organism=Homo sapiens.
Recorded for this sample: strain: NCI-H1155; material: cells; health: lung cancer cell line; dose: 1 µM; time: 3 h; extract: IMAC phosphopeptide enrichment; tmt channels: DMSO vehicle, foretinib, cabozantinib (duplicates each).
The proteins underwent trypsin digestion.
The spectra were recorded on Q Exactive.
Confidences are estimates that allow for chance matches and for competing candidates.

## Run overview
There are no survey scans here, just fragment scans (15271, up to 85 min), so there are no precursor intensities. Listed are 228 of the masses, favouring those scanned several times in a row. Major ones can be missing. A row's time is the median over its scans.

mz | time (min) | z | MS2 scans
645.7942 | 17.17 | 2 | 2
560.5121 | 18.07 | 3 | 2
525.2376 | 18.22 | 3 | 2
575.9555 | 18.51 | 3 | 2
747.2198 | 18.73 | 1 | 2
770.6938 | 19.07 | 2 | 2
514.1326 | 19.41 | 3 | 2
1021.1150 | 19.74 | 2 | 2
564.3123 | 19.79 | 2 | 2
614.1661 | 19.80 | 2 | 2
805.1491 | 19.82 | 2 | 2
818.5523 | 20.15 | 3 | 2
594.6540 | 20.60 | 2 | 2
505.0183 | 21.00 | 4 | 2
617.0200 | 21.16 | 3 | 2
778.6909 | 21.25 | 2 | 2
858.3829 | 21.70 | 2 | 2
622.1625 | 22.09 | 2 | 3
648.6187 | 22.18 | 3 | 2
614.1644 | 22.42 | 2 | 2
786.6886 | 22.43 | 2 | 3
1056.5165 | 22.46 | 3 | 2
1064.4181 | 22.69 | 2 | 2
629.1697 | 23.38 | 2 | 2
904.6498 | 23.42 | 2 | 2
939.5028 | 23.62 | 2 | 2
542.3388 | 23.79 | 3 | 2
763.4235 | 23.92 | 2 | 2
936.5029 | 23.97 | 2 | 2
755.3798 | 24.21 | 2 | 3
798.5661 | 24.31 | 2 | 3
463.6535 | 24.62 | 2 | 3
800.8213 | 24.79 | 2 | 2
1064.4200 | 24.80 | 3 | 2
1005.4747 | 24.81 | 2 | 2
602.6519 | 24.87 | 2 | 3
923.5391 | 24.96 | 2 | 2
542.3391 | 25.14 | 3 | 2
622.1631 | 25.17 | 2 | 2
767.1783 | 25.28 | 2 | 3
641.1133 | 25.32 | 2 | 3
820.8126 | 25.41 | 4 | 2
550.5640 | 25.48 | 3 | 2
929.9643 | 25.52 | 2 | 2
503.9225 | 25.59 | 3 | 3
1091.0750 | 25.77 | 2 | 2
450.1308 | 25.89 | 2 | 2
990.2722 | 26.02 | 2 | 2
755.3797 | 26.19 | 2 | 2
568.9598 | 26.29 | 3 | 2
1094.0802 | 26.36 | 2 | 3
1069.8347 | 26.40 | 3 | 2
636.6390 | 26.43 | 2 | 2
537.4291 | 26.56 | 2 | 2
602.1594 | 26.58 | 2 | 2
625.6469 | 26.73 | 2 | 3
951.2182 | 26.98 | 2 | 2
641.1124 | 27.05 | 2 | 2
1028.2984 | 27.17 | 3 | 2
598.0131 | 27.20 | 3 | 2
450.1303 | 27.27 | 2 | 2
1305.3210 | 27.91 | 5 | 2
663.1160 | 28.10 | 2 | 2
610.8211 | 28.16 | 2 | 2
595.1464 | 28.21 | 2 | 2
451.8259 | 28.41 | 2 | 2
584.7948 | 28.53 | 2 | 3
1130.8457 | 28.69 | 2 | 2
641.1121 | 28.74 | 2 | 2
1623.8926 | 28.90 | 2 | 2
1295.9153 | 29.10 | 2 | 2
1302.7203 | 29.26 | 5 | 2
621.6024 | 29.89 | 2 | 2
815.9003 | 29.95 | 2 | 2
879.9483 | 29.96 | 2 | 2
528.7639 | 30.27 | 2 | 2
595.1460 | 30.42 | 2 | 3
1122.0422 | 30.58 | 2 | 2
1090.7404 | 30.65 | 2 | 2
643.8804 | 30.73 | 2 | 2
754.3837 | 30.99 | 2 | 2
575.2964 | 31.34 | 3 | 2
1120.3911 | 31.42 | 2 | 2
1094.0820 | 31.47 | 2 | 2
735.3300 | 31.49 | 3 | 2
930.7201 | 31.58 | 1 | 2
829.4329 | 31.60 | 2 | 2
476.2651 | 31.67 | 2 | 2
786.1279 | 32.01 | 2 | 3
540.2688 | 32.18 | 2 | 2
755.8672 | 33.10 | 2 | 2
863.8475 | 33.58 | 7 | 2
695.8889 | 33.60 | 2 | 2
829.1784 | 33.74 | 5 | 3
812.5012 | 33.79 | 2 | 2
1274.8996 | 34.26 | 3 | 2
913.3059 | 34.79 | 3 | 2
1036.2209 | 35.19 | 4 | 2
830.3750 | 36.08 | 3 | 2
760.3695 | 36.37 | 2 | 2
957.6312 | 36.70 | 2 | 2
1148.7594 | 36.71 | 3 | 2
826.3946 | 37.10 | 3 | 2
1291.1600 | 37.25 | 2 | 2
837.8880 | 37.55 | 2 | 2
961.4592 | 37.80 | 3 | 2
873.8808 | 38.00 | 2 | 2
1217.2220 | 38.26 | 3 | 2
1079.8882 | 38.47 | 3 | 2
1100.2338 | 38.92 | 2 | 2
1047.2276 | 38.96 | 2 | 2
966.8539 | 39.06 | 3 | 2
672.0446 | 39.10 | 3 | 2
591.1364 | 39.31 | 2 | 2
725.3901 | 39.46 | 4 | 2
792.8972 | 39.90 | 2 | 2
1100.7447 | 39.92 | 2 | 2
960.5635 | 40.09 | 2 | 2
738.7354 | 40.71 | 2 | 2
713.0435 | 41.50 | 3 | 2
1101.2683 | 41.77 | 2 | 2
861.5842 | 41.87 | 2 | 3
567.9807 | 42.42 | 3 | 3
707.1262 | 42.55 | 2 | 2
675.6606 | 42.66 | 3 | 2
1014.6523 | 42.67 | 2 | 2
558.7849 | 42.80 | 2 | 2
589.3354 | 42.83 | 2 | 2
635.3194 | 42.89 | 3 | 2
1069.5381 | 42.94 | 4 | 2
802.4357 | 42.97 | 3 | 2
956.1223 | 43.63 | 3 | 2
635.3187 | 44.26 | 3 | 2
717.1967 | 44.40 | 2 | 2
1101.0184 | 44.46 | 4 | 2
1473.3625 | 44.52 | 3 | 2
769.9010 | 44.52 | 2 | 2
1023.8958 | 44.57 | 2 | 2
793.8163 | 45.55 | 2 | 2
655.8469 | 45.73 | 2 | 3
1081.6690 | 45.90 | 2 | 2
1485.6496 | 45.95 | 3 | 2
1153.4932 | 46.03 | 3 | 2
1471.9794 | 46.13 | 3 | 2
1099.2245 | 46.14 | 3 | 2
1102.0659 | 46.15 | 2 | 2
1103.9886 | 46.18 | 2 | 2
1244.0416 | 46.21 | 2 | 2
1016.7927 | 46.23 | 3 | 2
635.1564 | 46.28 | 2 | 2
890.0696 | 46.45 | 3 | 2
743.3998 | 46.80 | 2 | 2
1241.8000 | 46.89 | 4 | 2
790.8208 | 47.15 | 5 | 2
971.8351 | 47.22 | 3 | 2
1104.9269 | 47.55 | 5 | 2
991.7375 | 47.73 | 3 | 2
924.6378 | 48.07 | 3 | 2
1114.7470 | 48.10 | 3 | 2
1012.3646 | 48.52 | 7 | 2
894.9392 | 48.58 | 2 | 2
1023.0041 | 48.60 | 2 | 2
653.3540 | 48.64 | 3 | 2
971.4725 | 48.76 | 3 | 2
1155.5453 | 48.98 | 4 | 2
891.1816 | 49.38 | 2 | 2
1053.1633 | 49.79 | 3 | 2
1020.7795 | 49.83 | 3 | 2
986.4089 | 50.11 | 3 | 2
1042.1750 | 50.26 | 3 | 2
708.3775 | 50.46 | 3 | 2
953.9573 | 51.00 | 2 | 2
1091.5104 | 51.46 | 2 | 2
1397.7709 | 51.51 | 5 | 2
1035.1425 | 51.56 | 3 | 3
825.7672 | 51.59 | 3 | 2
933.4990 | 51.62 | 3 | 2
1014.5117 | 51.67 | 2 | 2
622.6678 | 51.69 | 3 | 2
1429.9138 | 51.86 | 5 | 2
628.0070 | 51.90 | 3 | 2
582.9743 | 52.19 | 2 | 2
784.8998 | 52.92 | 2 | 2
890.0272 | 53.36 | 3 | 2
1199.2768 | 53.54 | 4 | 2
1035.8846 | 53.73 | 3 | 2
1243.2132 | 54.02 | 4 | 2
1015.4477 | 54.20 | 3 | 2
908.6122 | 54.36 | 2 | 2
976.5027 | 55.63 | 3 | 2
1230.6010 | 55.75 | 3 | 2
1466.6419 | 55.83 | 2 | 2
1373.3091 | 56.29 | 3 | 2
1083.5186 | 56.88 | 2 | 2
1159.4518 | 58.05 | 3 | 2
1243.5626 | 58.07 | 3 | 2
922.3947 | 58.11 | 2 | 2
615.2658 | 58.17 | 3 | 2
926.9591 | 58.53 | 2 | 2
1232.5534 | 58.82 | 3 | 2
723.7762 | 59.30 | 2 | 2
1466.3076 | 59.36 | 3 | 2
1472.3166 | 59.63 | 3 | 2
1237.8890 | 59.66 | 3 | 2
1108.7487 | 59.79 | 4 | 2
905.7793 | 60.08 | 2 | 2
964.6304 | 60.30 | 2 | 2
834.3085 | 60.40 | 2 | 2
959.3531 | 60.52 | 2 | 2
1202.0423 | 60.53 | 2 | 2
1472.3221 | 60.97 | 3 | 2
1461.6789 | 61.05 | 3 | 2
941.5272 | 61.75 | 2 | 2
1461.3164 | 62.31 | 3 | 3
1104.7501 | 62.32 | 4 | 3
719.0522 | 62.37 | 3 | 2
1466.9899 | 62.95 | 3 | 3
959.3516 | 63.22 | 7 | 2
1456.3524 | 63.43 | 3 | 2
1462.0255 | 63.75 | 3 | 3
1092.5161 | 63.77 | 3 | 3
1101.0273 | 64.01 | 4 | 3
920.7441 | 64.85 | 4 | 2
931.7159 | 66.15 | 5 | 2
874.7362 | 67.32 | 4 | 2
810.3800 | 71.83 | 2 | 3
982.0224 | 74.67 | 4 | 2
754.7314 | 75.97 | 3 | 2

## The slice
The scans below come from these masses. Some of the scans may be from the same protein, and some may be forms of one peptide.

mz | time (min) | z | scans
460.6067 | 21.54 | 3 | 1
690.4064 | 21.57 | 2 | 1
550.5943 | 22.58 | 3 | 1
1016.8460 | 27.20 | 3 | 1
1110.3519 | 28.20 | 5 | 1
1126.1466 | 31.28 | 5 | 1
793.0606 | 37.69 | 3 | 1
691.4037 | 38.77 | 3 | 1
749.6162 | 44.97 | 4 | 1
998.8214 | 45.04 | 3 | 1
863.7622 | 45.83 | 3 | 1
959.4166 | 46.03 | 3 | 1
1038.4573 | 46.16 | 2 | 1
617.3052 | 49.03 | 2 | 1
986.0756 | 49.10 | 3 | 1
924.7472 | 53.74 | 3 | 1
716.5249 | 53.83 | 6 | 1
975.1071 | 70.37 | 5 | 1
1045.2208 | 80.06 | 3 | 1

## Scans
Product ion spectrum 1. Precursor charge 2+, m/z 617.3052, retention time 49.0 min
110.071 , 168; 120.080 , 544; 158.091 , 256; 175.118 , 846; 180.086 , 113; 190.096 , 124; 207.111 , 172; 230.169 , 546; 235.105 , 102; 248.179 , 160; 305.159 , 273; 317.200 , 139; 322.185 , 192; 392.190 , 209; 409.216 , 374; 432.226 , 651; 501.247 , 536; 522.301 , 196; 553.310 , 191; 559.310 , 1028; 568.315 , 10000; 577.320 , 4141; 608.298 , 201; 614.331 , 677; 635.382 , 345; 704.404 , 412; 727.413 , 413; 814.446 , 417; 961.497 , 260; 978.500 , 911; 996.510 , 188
Peak assignments: [(175.118, "y1 +R"), (322.185, "y2 +F"), (409.216, "y3 +S"), (522.301, "y4 +L"), (635.382, "y5 +L"), (317.200, "b1 +[TMT6plex]-S"), (432.226, "b2 +D"), (158.091, "y1-NH3"), (305.159, "y2-NH3"), (392.190, "y3-NH3"), (704.404, "y6-H3PO4"), (501.247, "b3-H3PO4"), (614.331, "b4-H3PO4"), (727.413, "b5-H3PO4"), (814.446, "b6-H3PO4"), (568.315, "precursor-H3PO4^2"), (608.298, "precursor-H2O^2"), (207.111, "internal-SF-CO"), (235.105, "internal-SF"), (120.080, "imm. F"), (230.169, "intact tag")]
Best candidate: [TMT6plex]-SDS[Phospho]LLSFR, probability 99%

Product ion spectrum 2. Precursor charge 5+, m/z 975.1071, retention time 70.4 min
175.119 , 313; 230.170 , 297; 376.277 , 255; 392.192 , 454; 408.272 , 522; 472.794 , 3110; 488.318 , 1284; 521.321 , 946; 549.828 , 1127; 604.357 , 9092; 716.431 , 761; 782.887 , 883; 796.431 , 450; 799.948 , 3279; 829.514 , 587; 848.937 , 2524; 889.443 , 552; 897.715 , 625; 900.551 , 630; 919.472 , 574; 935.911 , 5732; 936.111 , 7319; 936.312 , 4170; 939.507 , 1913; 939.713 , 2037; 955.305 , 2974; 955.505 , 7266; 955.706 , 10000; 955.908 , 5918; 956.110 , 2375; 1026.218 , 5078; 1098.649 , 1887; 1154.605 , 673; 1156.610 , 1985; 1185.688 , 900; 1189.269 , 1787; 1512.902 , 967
Peak assignments: [(175.119, "y1 +R"), (488.318, "y4 +SIL"), (716.431, "y6 +ID"), (829.514, "y7 +L"), (900.551, "y8 +A"), (1098.649, "y10 +PT"), (549.828, "y10^2"), (1185.688, "y11 +S"), (1512.902, "y14 +TLL"), (1026.218, "y29^3"), (1189.269, "y33^3"), (408.272, "b3^2 +[TMT6plex]-VK[TMT6plex]E"), (472.794, "b4^2 +E"), (521.321, "b5^2 +P"), (604.357, "b7-H3PO4^2"), (848.937, "b11-H3PO4^2"), (955.305, "precursor-H3PO4^5"), (230.170, "intact tag"), (955.505, "precursor-H3PO4^5+i"), (955.706, "precursor-H3PO4^5+2i"), (955.908, "precursor-H3PO4^5+3i")]
Best candidate: [TMT6plex]-VK[TMT6plex]EEPPS[Phospho]PPQS[Phospho]PRVEEASPGRPSSVDTLLSPTALIDSILR as its M+1 isotope, probability 60%; or [TMT6plex]-VK[TMT6plex]EEPPS[Phospho]PPQSPRVEEAS[Phospho]PGRPSSVDTLLSPTALIDSILR as its M+1 isotope, probability 15%
The doubt is over which residue is modified.

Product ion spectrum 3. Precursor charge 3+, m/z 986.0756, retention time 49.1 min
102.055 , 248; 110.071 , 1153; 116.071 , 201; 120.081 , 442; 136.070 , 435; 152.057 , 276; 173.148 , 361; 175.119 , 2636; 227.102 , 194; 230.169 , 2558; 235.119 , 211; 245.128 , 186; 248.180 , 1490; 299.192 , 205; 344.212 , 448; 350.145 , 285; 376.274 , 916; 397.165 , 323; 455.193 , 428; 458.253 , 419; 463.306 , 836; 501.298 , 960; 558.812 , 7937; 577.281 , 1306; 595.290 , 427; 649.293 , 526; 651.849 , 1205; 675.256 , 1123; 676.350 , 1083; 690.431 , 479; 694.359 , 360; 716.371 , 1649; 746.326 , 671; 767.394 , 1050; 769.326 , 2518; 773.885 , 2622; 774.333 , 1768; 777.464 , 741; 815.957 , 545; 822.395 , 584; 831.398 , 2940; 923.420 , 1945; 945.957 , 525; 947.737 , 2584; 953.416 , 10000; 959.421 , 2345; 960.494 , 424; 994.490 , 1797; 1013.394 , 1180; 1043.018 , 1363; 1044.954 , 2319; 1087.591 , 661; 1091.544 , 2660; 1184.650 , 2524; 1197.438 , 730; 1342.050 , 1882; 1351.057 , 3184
Peak assignments: [(175.119, "y1 +R"), (769.326, "y6"), (1013.394, "y8 +ED"), (344.212, "b1 +[TMT6plex]-N"), (458.253, "b2 +N"), (501.298, "b4^2 +WK[TMT6plex]"), (558.812, "b5^2 +D"), (651.849, "b6^2 +W"), (716.371, "b7^2 +E"), (773.885, "b8^2 +D"), (831.398, "b9^2 +D"), (1197.438, "y10-H3PO4"), (822.395, "b9-H2O^2"), (923.420, "b11-H3PO4^2"), (953.416, "precursor-H3PO4^3"), (102.055, "imm. E"), (120.081, "imm. F"), (230.169, "intact tag")]
Best candidate: [TMT6plex]-NNWK[TMT6plex]DWEDDS[Phospho]DEDMSNFDR, probability 99%

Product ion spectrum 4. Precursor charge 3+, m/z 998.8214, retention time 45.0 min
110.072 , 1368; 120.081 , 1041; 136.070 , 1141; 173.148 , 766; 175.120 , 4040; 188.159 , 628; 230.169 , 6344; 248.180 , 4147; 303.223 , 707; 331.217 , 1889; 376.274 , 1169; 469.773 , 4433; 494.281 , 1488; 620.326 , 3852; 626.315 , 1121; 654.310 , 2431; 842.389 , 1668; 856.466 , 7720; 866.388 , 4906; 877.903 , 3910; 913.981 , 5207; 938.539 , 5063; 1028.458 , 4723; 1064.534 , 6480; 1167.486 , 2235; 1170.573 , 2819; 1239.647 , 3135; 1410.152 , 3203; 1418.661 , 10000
Peak assignments: [(175.120, "y1 +R"), (938.539, "y5"), (469.773, "y5^2"), (1239.647, "y7 +WD"), (620.326, "y7^2"), (856.466, "y9^2 +K[TMT6plex]D"), (913.981, "y10^2 +D"), (1064.534, "y12^2 +WD"), (1170.573, "y14^2 +PD"), (331.217, "b1 +[TMT6plex]-T"), (494.281, "b2 +Y"), (654.310, "b3 +C[Carbamidomethyl]"), (866.388, "b5 +PD"), (1167.486, "b7 +WD"), (877.903, "b10^2 +DK[TMT6plex]D"), (1028.458, "b12^2 +WD"), (303.223, "a1"), (626.315, "a3"), (230.169, "intact tag")]
Best candidate: [TMT6plex]-TYC[Carbamidomethyl]PDWDDK[TMT6plex]DWDYGK[TMT6plex]WR as its M+1 isotope, probability 99%

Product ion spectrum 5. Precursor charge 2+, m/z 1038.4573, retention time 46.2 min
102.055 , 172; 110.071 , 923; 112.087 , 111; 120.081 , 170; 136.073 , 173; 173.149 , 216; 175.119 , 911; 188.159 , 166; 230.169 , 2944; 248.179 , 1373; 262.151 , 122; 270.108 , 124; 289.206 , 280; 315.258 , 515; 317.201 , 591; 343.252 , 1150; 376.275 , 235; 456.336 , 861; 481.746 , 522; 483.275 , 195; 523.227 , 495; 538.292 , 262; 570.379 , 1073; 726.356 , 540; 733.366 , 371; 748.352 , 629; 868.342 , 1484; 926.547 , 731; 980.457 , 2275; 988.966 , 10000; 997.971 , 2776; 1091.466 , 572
Peak assignments: [(175.119, "y1 +R"), (262.151, "y2 +S"), (523.227, "y4 +C[Carbamidomethyl]T"), (868.342, "y7 +SEE"), (343.252, "b1 +[TMT6plex]-L"), (456.336, "b2 +L"), (570.379, "b3 +N"), (926.547, "b6 +LQD"), (315.258, "a1"), (102.055, "imm. E"), (112.087, "imm. R-NH3"), (230.169, "intact tag")]
Best candidate: [TMT6plex]-LLNLQDS[Phospho]DSEEC[Carbamidomethyl]TSR, probability 98%

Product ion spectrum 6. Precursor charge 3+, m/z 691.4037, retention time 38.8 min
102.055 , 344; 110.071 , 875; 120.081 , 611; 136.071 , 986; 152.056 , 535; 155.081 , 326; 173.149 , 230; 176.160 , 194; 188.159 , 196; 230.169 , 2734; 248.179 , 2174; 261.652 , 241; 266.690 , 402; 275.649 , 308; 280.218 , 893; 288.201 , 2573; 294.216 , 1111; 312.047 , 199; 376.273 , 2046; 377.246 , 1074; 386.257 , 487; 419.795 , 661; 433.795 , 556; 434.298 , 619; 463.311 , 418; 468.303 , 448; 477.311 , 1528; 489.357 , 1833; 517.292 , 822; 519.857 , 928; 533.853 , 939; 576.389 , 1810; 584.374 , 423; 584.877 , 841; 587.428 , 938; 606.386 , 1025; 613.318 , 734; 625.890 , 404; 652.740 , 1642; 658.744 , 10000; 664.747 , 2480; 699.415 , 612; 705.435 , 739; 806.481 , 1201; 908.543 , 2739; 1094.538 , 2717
Peak assignments: [(376.273, "y1 +K[TMT6plex]"), (489.357, "y2 +L"), (576.389, "y3 +S"), (705.435, "y4 +E"), (806.481, "y5 +T"), (587.428, "b1 +[TMT6plex]-K[TMT6plex]"), (294.216, "b1^2"), (433.795, "b4-H3PO4^2"), (477.311, "b5-H3PO4^2"), (517.292, "b5-H2O^2"), (533.853, "b6-H3PO4^2"), (584.374, "b7-H3PO4^2"), (699.415, "b9-H3PO4^2"), (102.055, "imm. E"), (230.169, "intact tag"), (434.298, "b4-H3PO4^2+i"), (584.877, "b7-H3PO4^2+i")]
Best candidate: [TMT6plex]-K[TMT6plex]PS[Phospho]ISITTESLK[TMT6plex] as its M+1 isotope, probability 75%; or [TMT6plex]-K[TMT6plex]PSIS[Phospho]ITTESLK[TMT6plex] as its M+1 isotope, probability 25%
The doubt is over which residue is modified.

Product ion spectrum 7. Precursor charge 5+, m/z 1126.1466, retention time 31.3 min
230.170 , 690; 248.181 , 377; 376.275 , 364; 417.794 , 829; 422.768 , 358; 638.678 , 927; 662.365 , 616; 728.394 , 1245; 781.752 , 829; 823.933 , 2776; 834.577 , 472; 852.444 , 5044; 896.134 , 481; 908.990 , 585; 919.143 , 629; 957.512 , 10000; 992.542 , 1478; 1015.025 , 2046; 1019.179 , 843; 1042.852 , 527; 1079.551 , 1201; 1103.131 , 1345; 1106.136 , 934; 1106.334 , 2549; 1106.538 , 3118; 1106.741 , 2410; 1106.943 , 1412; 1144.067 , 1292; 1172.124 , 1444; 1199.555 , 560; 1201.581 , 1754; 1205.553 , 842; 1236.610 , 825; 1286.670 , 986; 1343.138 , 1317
Peak assignments: [(376.275, "y1 +K[TMT6plex]"), (834.577, "y3 +K[TMT6plex]T"), (417.794, "y3^2"), (823.933, "y9^2"), (852.444, "y10^2 +G"), (908.990, "y11^2 +L"), (957.512, "y12^2 +P"), (638.678, "y12^3"), (1015.025, "y13^2 +D"), (1079.551, "y14^2 +E"), (1144.067, "y15^2 +E"), (1201.581, "y16^2 +D"), (422.768, "b3^2 +[TMT6plex]-QEK[TMT6plex]"), (728.394, "b9^2"), (662.365, "b12^3 +K[TMT6plex]GD"), (1172.124, "b16^2"), (781.752, "b16^3"), (1286.670, "b18^2 +TQ"), (896.134, "b19^3 +N"), (230.170, "intact tag")]
Best candidate: [TMT6plex]-QEK[TMT6plex]PVNGEDK[TMT6plex]GDSGVDTQNS[Phospho]EGNADEEDPLGPNC[Carbamidomethyl]YYDK[TMT6plex]TK[TMT6plex] as its M+1 isotope, probability 55%; or [TMT6plex]-QEK[TMT6plex]PVNGEDK[TMT6plex]GDSGVDT[Phospho]QNSEGNADEEDPLGPNC[Carbamidomethyl]YYDK[TMT6plex]TK[TMT6plex] as its M+1 isotope, probability 10%; or [TMT6plex]-QEK[TMT6plex]PVNGEDK[TMT6plex]GDSGVDTQN[Deamidated]S[Phospho]EGNADEEDPLGPNC[Carbamidomethyl]YYDK[TMT6plex]TK[TMT6plex], probability 5%; or [TMT6plex]-QEK[TMT6plex]PVNGEDK[TMT6plex]GDS[Phospho]GVDTQNSEGNADEEDPLGPNC[Carbamidomethyl]YYDK[TMT6plex]TK[TMT6plex] as its M+1 isotope, probability 5%

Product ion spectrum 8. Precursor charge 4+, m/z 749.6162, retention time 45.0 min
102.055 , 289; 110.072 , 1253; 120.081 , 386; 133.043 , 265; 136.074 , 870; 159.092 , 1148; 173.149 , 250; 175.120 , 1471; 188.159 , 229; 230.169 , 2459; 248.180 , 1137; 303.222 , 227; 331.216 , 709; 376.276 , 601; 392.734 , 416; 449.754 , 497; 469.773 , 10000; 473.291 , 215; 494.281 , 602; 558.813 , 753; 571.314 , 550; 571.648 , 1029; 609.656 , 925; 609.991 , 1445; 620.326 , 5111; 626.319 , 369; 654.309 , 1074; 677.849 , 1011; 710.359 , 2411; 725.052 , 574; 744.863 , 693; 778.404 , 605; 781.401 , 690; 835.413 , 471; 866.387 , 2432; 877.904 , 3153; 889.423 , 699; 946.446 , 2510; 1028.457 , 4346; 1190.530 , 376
Peak assignments: [(175.120, "y1 +R"), (469.773, "y5^2"), (620.326, "y7^2 +WD"), (571.314, "y9^3 +K[TMT6plex]D"), (609.656, "y10^3 +D"), (331.216, "b1 +[TMT6plex]-T"), (494.281, "b2 +Y"), (654.309, "b3 +C[Carbamidomethyl]"), (866.387, "b5 +PD"), (877.904, "b10^2"), (1028.457, "b12^2 +WD"), (303.222, "a1"), (626.319, "a3"), (744.863, "precursor-NH3^4"), (473.291, "internal-DK[TMT6plex]"), (133.043, "imm. C(cam)"), (136.074, "imm. Y"), (159.092, "imm. W"), (230.169, "intact tag"), (571.648, "y9^3+i"), (609.991, "y10^3+i")]
Best candidate: [TMT6plex]-TYC[Carbamidomethyl]PDWDDK[TMT6plex]DWDYGK[TMT6plex]WR as its M+2 isotope, probability 99%

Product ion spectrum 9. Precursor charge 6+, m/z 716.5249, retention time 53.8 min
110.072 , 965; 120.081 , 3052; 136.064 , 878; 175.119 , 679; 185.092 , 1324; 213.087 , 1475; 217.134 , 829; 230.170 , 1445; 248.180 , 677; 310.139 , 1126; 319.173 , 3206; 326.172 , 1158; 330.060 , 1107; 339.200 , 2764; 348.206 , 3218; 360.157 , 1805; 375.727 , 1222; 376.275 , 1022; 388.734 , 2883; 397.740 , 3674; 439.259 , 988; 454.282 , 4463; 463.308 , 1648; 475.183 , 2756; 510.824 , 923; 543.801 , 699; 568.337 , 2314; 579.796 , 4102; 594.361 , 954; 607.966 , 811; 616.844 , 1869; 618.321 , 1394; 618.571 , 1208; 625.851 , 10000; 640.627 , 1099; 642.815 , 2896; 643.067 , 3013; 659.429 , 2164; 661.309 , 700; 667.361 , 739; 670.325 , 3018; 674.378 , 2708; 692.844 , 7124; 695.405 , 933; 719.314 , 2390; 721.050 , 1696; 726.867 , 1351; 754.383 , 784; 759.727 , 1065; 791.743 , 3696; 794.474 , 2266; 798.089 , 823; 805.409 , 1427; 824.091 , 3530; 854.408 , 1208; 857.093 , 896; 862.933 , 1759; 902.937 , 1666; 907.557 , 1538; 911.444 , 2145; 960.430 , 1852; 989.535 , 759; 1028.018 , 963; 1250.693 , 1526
Peak assignments: [(175.119, "y1 +R"), (319.173, "y3 +SG"), (579.796, "y10^2"), (692.844, "y12^2 +PE"), (960.430, "y16^2"), (640.627, "y16^3"), (594.361, "b3 +[TMT6plex]-INH"), (695.405, "b4 +T"), (348.206, "b4^2"), (794.474, "b5 +V"), (397.740, "b5^2"), (907.557, "b6 +I"), (454.282, "b6^2"), (510.824, "b7^2 +L"), (568.337, "b8^2 +D"), (1250.693, "b9 +D"), (625.851, "b9^2"), (674.378, "b10^2 +P"), (862.933, "b13^2 +FDD"), (911.444, "y16-H3PO4^2"), (339.200, "b4-H2O^2"), (388.734, "b5-H2O^2"), (616.844, "b9-H2O^2"), (185.092, "internal-DP-CO"), (213.087, "internal-DP"), (310.139, "internal-DPP"), (326.172, "internal-PDL"), (360.157, "internal-DPF"), (475.183, "internal-DDPF"), (110.072, "imm. H"), (120.081, "imm. F"), (230.170, "intact tag")]
Best candidate: [TMT6plex]-INHTVILDDPFDDPPDLLIPDRS[Phospho]PEPTREQLDSGR as its M+2 isotope, probability 90%

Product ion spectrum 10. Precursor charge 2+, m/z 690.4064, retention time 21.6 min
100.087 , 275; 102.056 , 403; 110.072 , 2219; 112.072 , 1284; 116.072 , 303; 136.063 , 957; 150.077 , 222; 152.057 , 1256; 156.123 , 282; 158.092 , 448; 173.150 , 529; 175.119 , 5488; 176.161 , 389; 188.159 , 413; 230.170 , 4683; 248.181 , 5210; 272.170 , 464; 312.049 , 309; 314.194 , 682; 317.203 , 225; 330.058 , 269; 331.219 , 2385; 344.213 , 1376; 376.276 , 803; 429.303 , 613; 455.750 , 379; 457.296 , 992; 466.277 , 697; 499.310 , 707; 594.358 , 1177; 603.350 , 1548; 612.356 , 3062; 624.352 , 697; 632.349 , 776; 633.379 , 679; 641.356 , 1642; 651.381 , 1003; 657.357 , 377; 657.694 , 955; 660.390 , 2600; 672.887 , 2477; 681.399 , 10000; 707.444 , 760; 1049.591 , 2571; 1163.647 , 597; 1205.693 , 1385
Peak assignments: [(175.119, "y1 +R"), (331.219, "y2 +R"), (344.213, "b1 +[TMT6plex]-N"), (457.296, "b2 +I"), (594.358, "b3 +H"), (707.444, "b4 +L"), (1049.591, "b7 +NLD"), (1205.693, "b8 +R"), (603.350, "b8^2"), (158.092, "y1-NH3"), (314.194, "y2-NH3"), (429.303, "a2"), (681.399, "precursor-H2O^2"), (110.072, "imm. H"), (230.170, "intact tag")]
Best candidate: [TMT6plex]-NIHLNLDRR, probability 98%

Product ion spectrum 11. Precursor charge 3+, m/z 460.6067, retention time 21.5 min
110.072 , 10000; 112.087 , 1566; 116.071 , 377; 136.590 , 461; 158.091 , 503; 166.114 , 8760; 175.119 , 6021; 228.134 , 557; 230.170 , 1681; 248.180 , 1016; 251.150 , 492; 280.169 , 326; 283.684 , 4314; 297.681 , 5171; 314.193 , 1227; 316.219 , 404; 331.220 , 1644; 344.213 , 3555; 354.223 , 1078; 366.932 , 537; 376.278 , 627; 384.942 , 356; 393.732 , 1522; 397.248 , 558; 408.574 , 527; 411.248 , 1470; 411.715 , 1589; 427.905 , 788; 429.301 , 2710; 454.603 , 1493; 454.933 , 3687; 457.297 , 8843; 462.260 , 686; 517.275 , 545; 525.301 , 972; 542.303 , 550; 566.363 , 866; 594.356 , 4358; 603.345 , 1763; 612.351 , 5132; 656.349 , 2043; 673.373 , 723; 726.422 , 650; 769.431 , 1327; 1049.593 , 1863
Same neutral mass as scan 10, in a different charge state and at about the same time. Recurring here: that scan's b1, b2, b3, b7, b8^2, y1 and y2.
Peak assignments: [(175.119, "y1 +R"), (331.220, "y2 +R"), (166.114, "y2^2"), (280.169, "y4^2 +LD"), (673.373, "y5 +N"), (393.732, "y6^2 +L"), (462.260, "y7^2 +H"), (344.213, "b1 +[TMT6plex]-N"), (457.297, "b2 +I"), (594.356, "b3 +H"), (297.681, "b3^2"), (354.223, "b4^2 +L"), (411.248, "b5^2 +N"), (1049.593, "b7 +LD"), (525.301, "b7^2"), (603.345, "b8^2 +R"), (158.091, "y1-NH3"), (314.193, "y2-NH3"), (542.303, "y4-NH3"), (656.349, "y5-NH3"), (769.431, "y6-NH3"), (316.219, "a1"), (429.301, "a2"), (566.363, "a3"), (454.603, "precursor-H2O^3"), (454.933, "precursor-NH3^3"), (228.134, "internal-LN"), (251.150, "internal-IH"), (110.072, "imm. H"), (112.087, "imm. R-NH3"), (230.170, "intact tag")]
Best candidate: [TMT6plex]-NIHLNLDRR, probability 99%

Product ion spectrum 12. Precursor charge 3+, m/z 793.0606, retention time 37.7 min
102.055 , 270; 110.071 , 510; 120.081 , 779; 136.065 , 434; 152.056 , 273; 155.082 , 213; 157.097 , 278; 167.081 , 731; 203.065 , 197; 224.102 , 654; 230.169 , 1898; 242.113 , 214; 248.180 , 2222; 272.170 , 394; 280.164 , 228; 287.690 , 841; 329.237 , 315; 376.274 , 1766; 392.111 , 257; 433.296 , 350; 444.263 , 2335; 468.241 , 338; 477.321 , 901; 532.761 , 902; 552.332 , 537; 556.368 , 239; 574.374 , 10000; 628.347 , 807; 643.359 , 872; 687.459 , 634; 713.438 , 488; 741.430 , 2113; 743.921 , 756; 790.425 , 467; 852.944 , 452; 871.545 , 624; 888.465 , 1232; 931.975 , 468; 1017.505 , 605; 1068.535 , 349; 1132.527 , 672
Peak assignments: [(376.274, "y1 +K[TMT6plex]"), (477.321, "y2 +T"), (574.374, "y3 +P"), (287.690, "y3^2"), (687.459, "y4 +L"), (871.545, "y6 +PS"), (329.237, "b1 +[TMT6plex]-V"), (444.263, "b2 +D"), (628.347, "b4 +PS"), (741.430, "b5 +L"), (888.465, "b6 +M[Oxidation]"), (1017.505, "b7 +E"), (1132.527, "b8 +D"), (556.368, "y3-H2O"), (1068.535, "b8-CH4SO"), (713.438, "a5"), (155.082, "internal-GP"), (203.065, "internal-DS"), (224.102, "internal-GPS-H2O"), (242.113, "internal-GPS"), (392.111, "internal-M[Oxidation]ED"), (102.055, "imm. E"), (230.169, "intact tag")]
Best candidate: [TMT6plex]-VDPSLM[Oxidation]EDSDDGPSLPTK[TMT6plex], probability 90%

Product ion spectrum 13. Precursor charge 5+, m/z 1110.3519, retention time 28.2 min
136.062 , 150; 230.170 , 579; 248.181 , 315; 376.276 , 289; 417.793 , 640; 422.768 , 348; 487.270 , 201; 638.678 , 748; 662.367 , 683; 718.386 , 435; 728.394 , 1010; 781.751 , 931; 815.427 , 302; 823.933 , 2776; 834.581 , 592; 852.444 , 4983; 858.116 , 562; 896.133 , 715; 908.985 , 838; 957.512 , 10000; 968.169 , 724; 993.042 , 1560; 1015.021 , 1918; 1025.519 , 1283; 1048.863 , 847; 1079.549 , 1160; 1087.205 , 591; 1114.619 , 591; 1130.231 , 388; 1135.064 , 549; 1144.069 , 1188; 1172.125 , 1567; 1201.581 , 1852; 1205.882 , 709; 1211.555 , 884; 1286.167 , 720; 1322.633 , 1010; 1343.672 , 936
Peak assignments: [(376.276, "y1 +K[TMT6plex]"), (834.581, "y3 +K[TMT6plex]T"), (417.793, "y3^2"), (718.386, "y7^2"), (823.933, "y9^2 +PN"), (852.444, "y10^2 +G"), (908.985, "y11^2 +L"), (957.512, "y12^2 +P"), (638.678, "y12^3"), (1015.021, "y13^2 +D"), (1079.549, "y14^2 +E"), (1144.069, "y15^2 +E"), (1201.581, "y16^2 +D"), (1322.633, "y19^2 +GNA"), (487.270, "b2 +[TMT6plex]-QE"), (422.768, "b3^2 +K[TMT6plex]"), (728.394, "b9^2"), (993.042, "b12^2 +K[TMT6plex]GD"), (662.367, "b12^3"), (1114.619, "b15^2 +SGV"), (1172.125, "b16^2 +D"), (781.751, "b16^3"), (815.427, "b17^3 +T"), (858.116, "b18^3 +Q"), (896.133, "b19^3 +N"), (1048.863, "b24^3"), (1087.205, "b25^3 +D"), (1135.064, "y15-H2O^2"), (230.170, "intact tag")]
Best candidate: [TMT6plex]-QEK[TMT6plex]PVNGEDK[TMT6plex]GDSGVDTQNSEGNADEEDPLGPNC[Carbamidomethyl]YYDK[TMT6plex]TK[TMT6plex] as its M+2 isotope, probability 80%; or [TMT6plex]-QEK[TMT6plex]PVNGEDK[TMT6plex]GDSGVDTQN[Deamidated]SEGNADEEDPLGPNC[Carbamidomethyl]YYDK[TMT6plex]TK[TMT6plex] as its M+1 isotope, probability 10%
Either deamidation, or the instrument picked a heavier isotope.

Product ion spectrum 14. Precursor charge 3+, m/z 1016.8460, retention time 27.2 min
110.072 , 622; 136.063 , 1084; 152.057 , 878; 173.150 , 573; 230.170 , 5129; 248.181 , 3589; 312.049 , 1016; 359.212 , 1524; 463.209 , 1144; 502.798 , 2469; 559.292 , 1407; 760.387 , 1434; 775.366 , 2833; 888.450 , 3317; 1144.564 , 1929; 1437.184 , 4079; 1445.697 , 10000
Peak assignments: [(463.209, "y3 +QC[Carbamidomethyl]R"), (502.798, "y6^2 +ALK[TMT6plex]"), (760.387, "y10^2"), (359.212, "b1 +[TMT6plex]-E"), (559.292, "b3 +AE"), (775.366, "b5 +ES"), (888.450, "b6 +L"), (1144.564, "b8 +QQ"), (1437.184, "b20^2"), (230.170, "intact tag")]
Best candidate: [TMT6plex]-EAEESLQQQQQEQEEALK[TMT6plex]QC[Carbamidomethyl]R as its M+1 isotope, probability 85%

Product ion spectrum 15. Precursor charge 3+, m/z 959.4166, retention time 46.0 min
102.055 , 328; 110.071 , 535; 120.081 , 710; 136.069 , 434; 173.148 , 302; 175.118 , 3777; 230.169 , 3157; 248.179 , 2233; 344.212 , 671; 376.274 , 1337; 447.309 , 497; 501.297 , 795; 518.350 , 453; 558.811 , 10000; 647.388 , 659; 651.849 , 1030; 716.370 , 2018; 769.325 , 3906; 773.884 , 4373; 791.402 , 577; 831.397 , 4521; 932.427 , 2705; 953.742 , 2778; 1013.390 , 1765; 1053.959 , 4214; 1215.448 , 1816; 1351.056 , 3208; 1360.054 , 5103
Against scan 3, this peptide measures about 79.98 Da lighter. Recurring here: scan 3's b5^2, b6^2, b7^2, b8^2, b9^2, y1, y6 and y8.
Peak assignments: [(175.118, "y1 +R"), (769.325, "y6"), (1013.390, "y8 +ED"), (1215.448, "y10 +SD"), (344.212, "b1 +[TMT6plex]-N"), (501.297, "b4^2 +NWK[TMT6plex]"), (558.811, "b5^2 +D"), (651.849, "b6^2 +W"), (716.370, "b7^2 +E"), (773.884, "b8^2 +D"), (831.397, "b9^2 +D"), (932.427, "b11^2 +SD"), (953.742, "precursor-NH3^3"), (102.055, "imm. E"), (120.081, "imm. F"), (230.169, "intact tag")]
Best candidate: [TMT6plex]-NNWK[TMT6plex]DWEDDSDEDMSNFDR, probability 99%

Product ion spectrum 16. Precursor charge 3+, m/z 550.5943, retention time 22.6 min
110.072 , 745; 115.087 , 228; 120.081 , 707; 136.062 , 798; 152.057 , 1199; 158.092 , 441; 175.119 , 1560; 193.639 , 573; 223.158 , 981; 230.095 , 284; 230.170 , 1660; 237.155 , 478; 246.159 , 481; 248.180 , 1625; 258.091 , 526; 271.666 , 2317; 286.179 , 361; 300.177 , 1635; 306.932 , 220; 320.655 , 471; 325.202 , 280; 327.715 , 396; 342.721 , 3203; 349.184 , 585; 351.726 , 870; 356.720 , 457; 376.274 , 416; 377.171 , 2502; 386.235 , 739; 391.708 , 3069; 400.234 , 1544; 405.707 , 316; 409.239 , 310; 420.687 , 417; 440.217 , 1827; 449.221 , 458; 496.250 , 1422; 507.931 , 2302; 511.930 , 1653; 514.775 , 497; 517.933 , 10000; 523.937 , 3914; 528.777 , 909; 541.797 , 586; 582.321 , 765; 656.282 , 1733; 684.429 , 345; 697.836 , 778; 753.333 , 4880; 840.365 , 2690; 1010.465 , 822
Peak assignments: [(175.119, "y1 +R"), (349.184, "y3 +SS"), (496.250, "y4 +F"), (656.282, "y5 +C[Carbamidomethyl]"), (753.333, "y6 +P"), (377.171, "y6^2"), (840.365, "y7 +S"), (420.687, "y7^2"), (1010.465, "y9 +GI"), (193.639, "b1^2 +[TMT6plex]-R"), (237.155, "b2^2 +S"), (320.655, "b3^2 +S[Phospho]"), (405.707, "b5^2 +GI"), (449.221, "b6^2 +S"), (158.092, "y1-NH3"), (271.666, "b3-H3PO4^2"), (300.177, "b4-H3PO4^2"), (356.720, "b5-H3PO4^2"), (400.234, "b6-H3PO4^2"), (440.217, "b6-H2O^2"), (528.777, "b8-H3PO4^2"), (517.933, "precursor-H3PO4^3"), (230.095, "internal-PC[Carbamidomethyl]-CO"), (258.091, "internal-PC[Carbamidomethyl]"), (120.081, "imm. F"), (230.170, "intact tag")]
Best candidate: [TMT6plex]-RSS[Phospho]GISPC[Carbamidomethyl]FSSR, probability 90%; or [TMT6plex]-RS[Phospho]SGISPC[Carbamidomethyl]FSSR, probability 5%
The doubt is over which residue is modified.

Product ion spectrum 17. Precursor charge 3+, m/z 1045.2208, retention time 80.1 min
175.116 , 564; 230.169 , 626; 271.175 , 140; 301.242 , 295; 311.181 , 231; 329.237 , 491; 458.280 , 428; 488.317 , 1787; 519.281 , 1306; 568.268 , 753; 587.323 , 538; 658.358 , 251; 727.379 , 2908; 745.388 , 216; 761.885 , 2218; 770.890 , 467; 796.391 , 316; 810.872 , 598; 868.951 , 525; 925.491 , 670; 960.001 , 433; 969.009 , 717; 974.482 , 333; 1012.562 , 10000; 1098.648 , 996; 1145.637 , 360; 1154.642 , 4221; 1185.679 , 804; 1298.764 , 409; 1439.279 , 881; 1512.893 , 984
Peak assignments: [(175.116, "y1 +R"), (488.317, "y4 +SIL"), (1098.648, "y10"), (1185.679, "y11 +S"), (1298.764, "y12 +L"), (1512.893, "y14 +TL"), (1154.642, "y22^2"), (329.237, "b1 +[TMT6plex]-V"), (458.280, "b2 +E"), (587.323, "b3 +E"), (658.358, "b4 +A"), (568.268, "b8^2"), (810.872, "b13^2"), (974.482, "b16^2 +TLL"), (271.175, "y2-NH3"), (1145.637, "y22-H2O^2"), (727.379, "b5-H3PO4"), (519.281, "b8-H3PO4^2"), (761.885, "b13-H3PO4^2"), (868.951, "b15-H3PO4^2"), (925.491, "b16-H3PO4^2"), (969.009, "b17-H3PO4^2"), (301.242, "a1"), (311.181, "internal-PGR"), (230.169, "intact tag")]
Best candidate: [TMT6plex]-VEEAS[Phospho]PGRPSSVDTLLSPTALIDSILR as its M+1 isotope, probability 90%

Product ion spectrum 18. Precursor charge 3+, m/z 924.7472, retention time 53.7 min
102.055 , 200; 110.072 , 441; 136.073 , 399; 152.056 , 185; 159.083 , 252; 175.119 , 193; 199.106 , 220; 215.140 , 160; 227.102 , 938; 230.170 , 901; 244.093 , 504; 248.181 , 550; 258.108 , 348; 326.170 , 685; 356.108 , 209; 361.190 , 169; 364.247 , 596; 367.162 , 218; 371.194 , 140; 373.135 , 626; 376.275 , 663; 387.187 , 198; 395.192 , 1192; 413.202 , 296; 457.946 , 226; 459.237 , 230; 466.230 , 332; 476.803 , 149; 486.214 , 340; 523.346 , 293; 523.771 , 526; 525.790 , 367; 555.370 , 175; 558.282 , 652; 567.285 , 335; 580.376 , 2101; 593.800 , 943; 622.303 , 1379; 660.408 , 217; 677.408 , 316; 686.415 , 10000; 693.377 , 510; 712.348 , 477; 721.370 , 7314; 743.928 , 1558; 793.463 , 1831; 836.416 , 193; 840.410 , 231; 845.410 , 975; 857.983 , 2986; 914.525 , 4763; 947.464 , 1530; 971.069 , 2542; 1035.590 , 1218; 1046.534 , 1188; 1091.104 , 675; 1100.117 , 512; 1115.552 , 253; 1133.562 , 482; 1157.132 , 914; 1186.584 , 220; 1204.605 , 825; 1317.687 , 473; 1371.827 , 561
Peak assignments: no ion series assigned
Best candidate: unassigned

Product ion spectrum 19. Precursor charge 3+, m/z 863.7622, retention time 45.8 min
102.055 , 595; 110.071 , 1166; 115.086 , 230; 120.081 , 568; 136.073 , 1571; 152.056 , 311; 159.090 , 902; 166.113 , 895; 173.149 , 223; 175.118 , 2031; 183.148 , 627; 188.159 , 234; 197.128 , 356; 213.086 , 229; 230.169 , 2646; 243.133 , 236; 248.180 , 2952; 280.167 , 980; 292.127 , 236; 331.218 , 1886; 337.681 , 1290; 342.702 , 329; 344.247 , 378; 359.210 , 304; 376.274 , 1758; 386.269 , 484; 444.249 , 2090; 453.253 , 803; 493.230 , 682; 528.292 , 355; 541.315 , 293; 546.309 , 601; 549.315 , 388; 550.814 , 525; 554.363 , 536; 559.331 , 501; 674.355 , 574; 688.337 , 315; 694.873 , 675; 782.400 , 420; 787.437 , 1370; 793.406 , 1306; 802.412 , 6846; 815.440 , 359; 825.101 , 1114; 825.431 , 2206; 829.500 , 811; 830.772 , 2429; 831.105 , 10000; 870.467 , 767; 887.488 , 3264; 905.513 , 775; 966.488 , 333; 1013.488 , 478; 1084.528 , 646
Peak assignments: [(175.118, "y1 +R"), (331.218, "y2 +R"), (166.113, "y2^2"), (559.331, "y4 +ID"), (280.167, "y4^2"), (674.355, "y5 +D"), (337.681, "y5^2"), (386.269, "b1 +[TMT6plex]-R"), (541.315, "y4-H2O"), (1013.488, "y9-NH3"), (1084.528, "y10-NH3"), (554.363, "b3-H3PO4"), (887.488, "b6-H3PO4"), (444.249, "b6-H3PO4^2"), (549.315, "b8-H3PO4^2"), (694.873, "b10-H3PO4^2"), (815.440, "b13-H3PO4^2"), (120.081, "imm. F"), (136.073, "imm. Y"), (230.169, "intact tag")]
Best candidate: [TMT6plex]-RVS[Phospho]FADPIYQAGLADDIDRR as its M+2 isotope, probability 75%

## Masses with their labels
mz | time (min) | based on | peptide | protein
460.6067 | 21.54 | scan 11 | [TMT6plex]-NIHLNLDRR | RBM8A
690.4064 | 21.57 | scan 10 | [TMT6plex]-NIHLNLDRR | RBM8A
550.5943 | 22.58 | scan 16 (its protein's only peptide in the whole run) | [TMT6plex]-RSS[Phospho]GISPC[Carbamidomethyl]FSSR (site uncertain) | GLI3 (rests on one peptide)
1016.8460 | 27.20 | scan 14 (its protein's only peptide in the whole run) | [TMT6plex]-EAEESLQQQQQEQEEALK[TMT6plex]QC[Carbamidomethyl]R as its M+1 isotope | GRIPAP1 (rests on one peptide)
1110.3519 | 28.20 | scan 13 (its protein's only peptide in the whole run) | [TMT6plex]-QEK[TMT6plex]PVNGEDK[TMT6plex]GDSGVDTQNSEGNADEEDPLGPNC[Carbamidomethyl]YYDK[TMT6plex]TK[TMT6plex] as its M+2 isotope (uncertain) | LSM14A (rests on one peptide)
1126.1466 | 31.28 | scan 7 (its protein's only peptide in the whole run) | [TMT6plex]-QEK[TMT6plex]PVNGEDK[TMT6plex]GDSGVDTQNS[Phospho]EGNADEEDPLGPNC[Carbamidomethyl]YYDK[TMT6plex]TK[TMT6plex] as its M+1 isotope (uncertain) | LSM14A, if the peptide is right (rests on one peptide)
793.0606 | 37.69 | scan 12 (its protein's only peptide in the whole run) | [TMT6plex]-VDPSLM[Oxidation]EDSDDGPSLPTK[TMT6plex] | RER1 (rests on one peptide)
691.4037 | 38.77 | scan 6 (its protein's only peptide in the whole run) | [TMT6plex]-K[TMT6plex]PS[Phospho]ISITTESLK[TMT6plex] as its M+1 isotope (site uncertain) | ACIN1 (rests on one peptide)
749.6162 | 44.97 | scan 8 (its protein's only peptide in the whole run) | [TMT6plex]-TYC[Carbamidomethyl]PDWDDK[TMT6plex]DWDYGK[TMT6plex]WR as its M+2 isotope | CLK1 (rests on one peptide)
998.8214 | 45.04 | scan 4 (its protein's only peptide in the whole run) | [TMT6plex]-TYC[Carbamidomethyl]PDWDDK[TMT6plex]DWDYGK[TMT6plex]WR as its M+1 isotope | CLK1 (rests on one peptide)
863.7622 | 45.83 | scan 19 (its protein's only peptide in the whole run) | [TMT6plex]-RVS[Phospho]FADPIYQAGLADDIDRR as its M+2 isotope (uncertain) | RIF1, if the peptide is right (rests on one peptide)
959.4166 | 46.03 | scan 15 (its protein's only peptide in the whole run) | [TMT6plex]-NNWK[TMT6plex]DWEDDSDEDMSNFDR | PTGES3 (rests on one peptide)
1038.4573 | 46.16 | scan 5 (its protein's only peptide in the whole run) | [TMT6plex]-LLNLQDS[Phospho]DSEEC[Carbamidomethyl]TSR | EPC2 (rests on one peptide)
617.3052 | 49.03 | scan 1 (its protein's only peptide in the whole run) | [TMT6plex]-SDS[Phospho]LLSFR | CDC42EP1 (rests on one peptide)
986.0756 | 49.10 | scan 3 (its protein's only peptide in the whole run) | [TMT6plex]-NNWK[TMT6plex]DWEDDS[Phospho]DEDMSNFDR | PTGES3 (rests on one peptide)
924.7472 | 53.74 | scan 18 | unassigned | -
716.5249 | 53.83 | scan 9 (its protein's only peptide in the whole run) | [TMT6plex]-INHTVILDDPFDDPPDLLIPDRS[Phospho]PEPTREQLDSGR as its M+2 isotope | PPIL4 (rests on one peptide)
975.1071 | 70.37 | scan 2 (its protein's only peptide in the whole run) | [TMT6plex]-VK[TMT6plex]EEPPS[Phospho]PPQS[Phospho]PRVEEASPGRPSSVDTLLSPTALIDSILR as its M+1 isotope (uncertain) | HSF1, if the peptide is right (rests on one peptide)
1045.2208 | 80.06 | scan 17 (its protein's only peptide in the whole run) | [TMT6plex]-VEEAS[Phospho]PGRPSSVDTLLSPTALIDSILR as its M+1 isotope | HSF1 (rests on one peptide)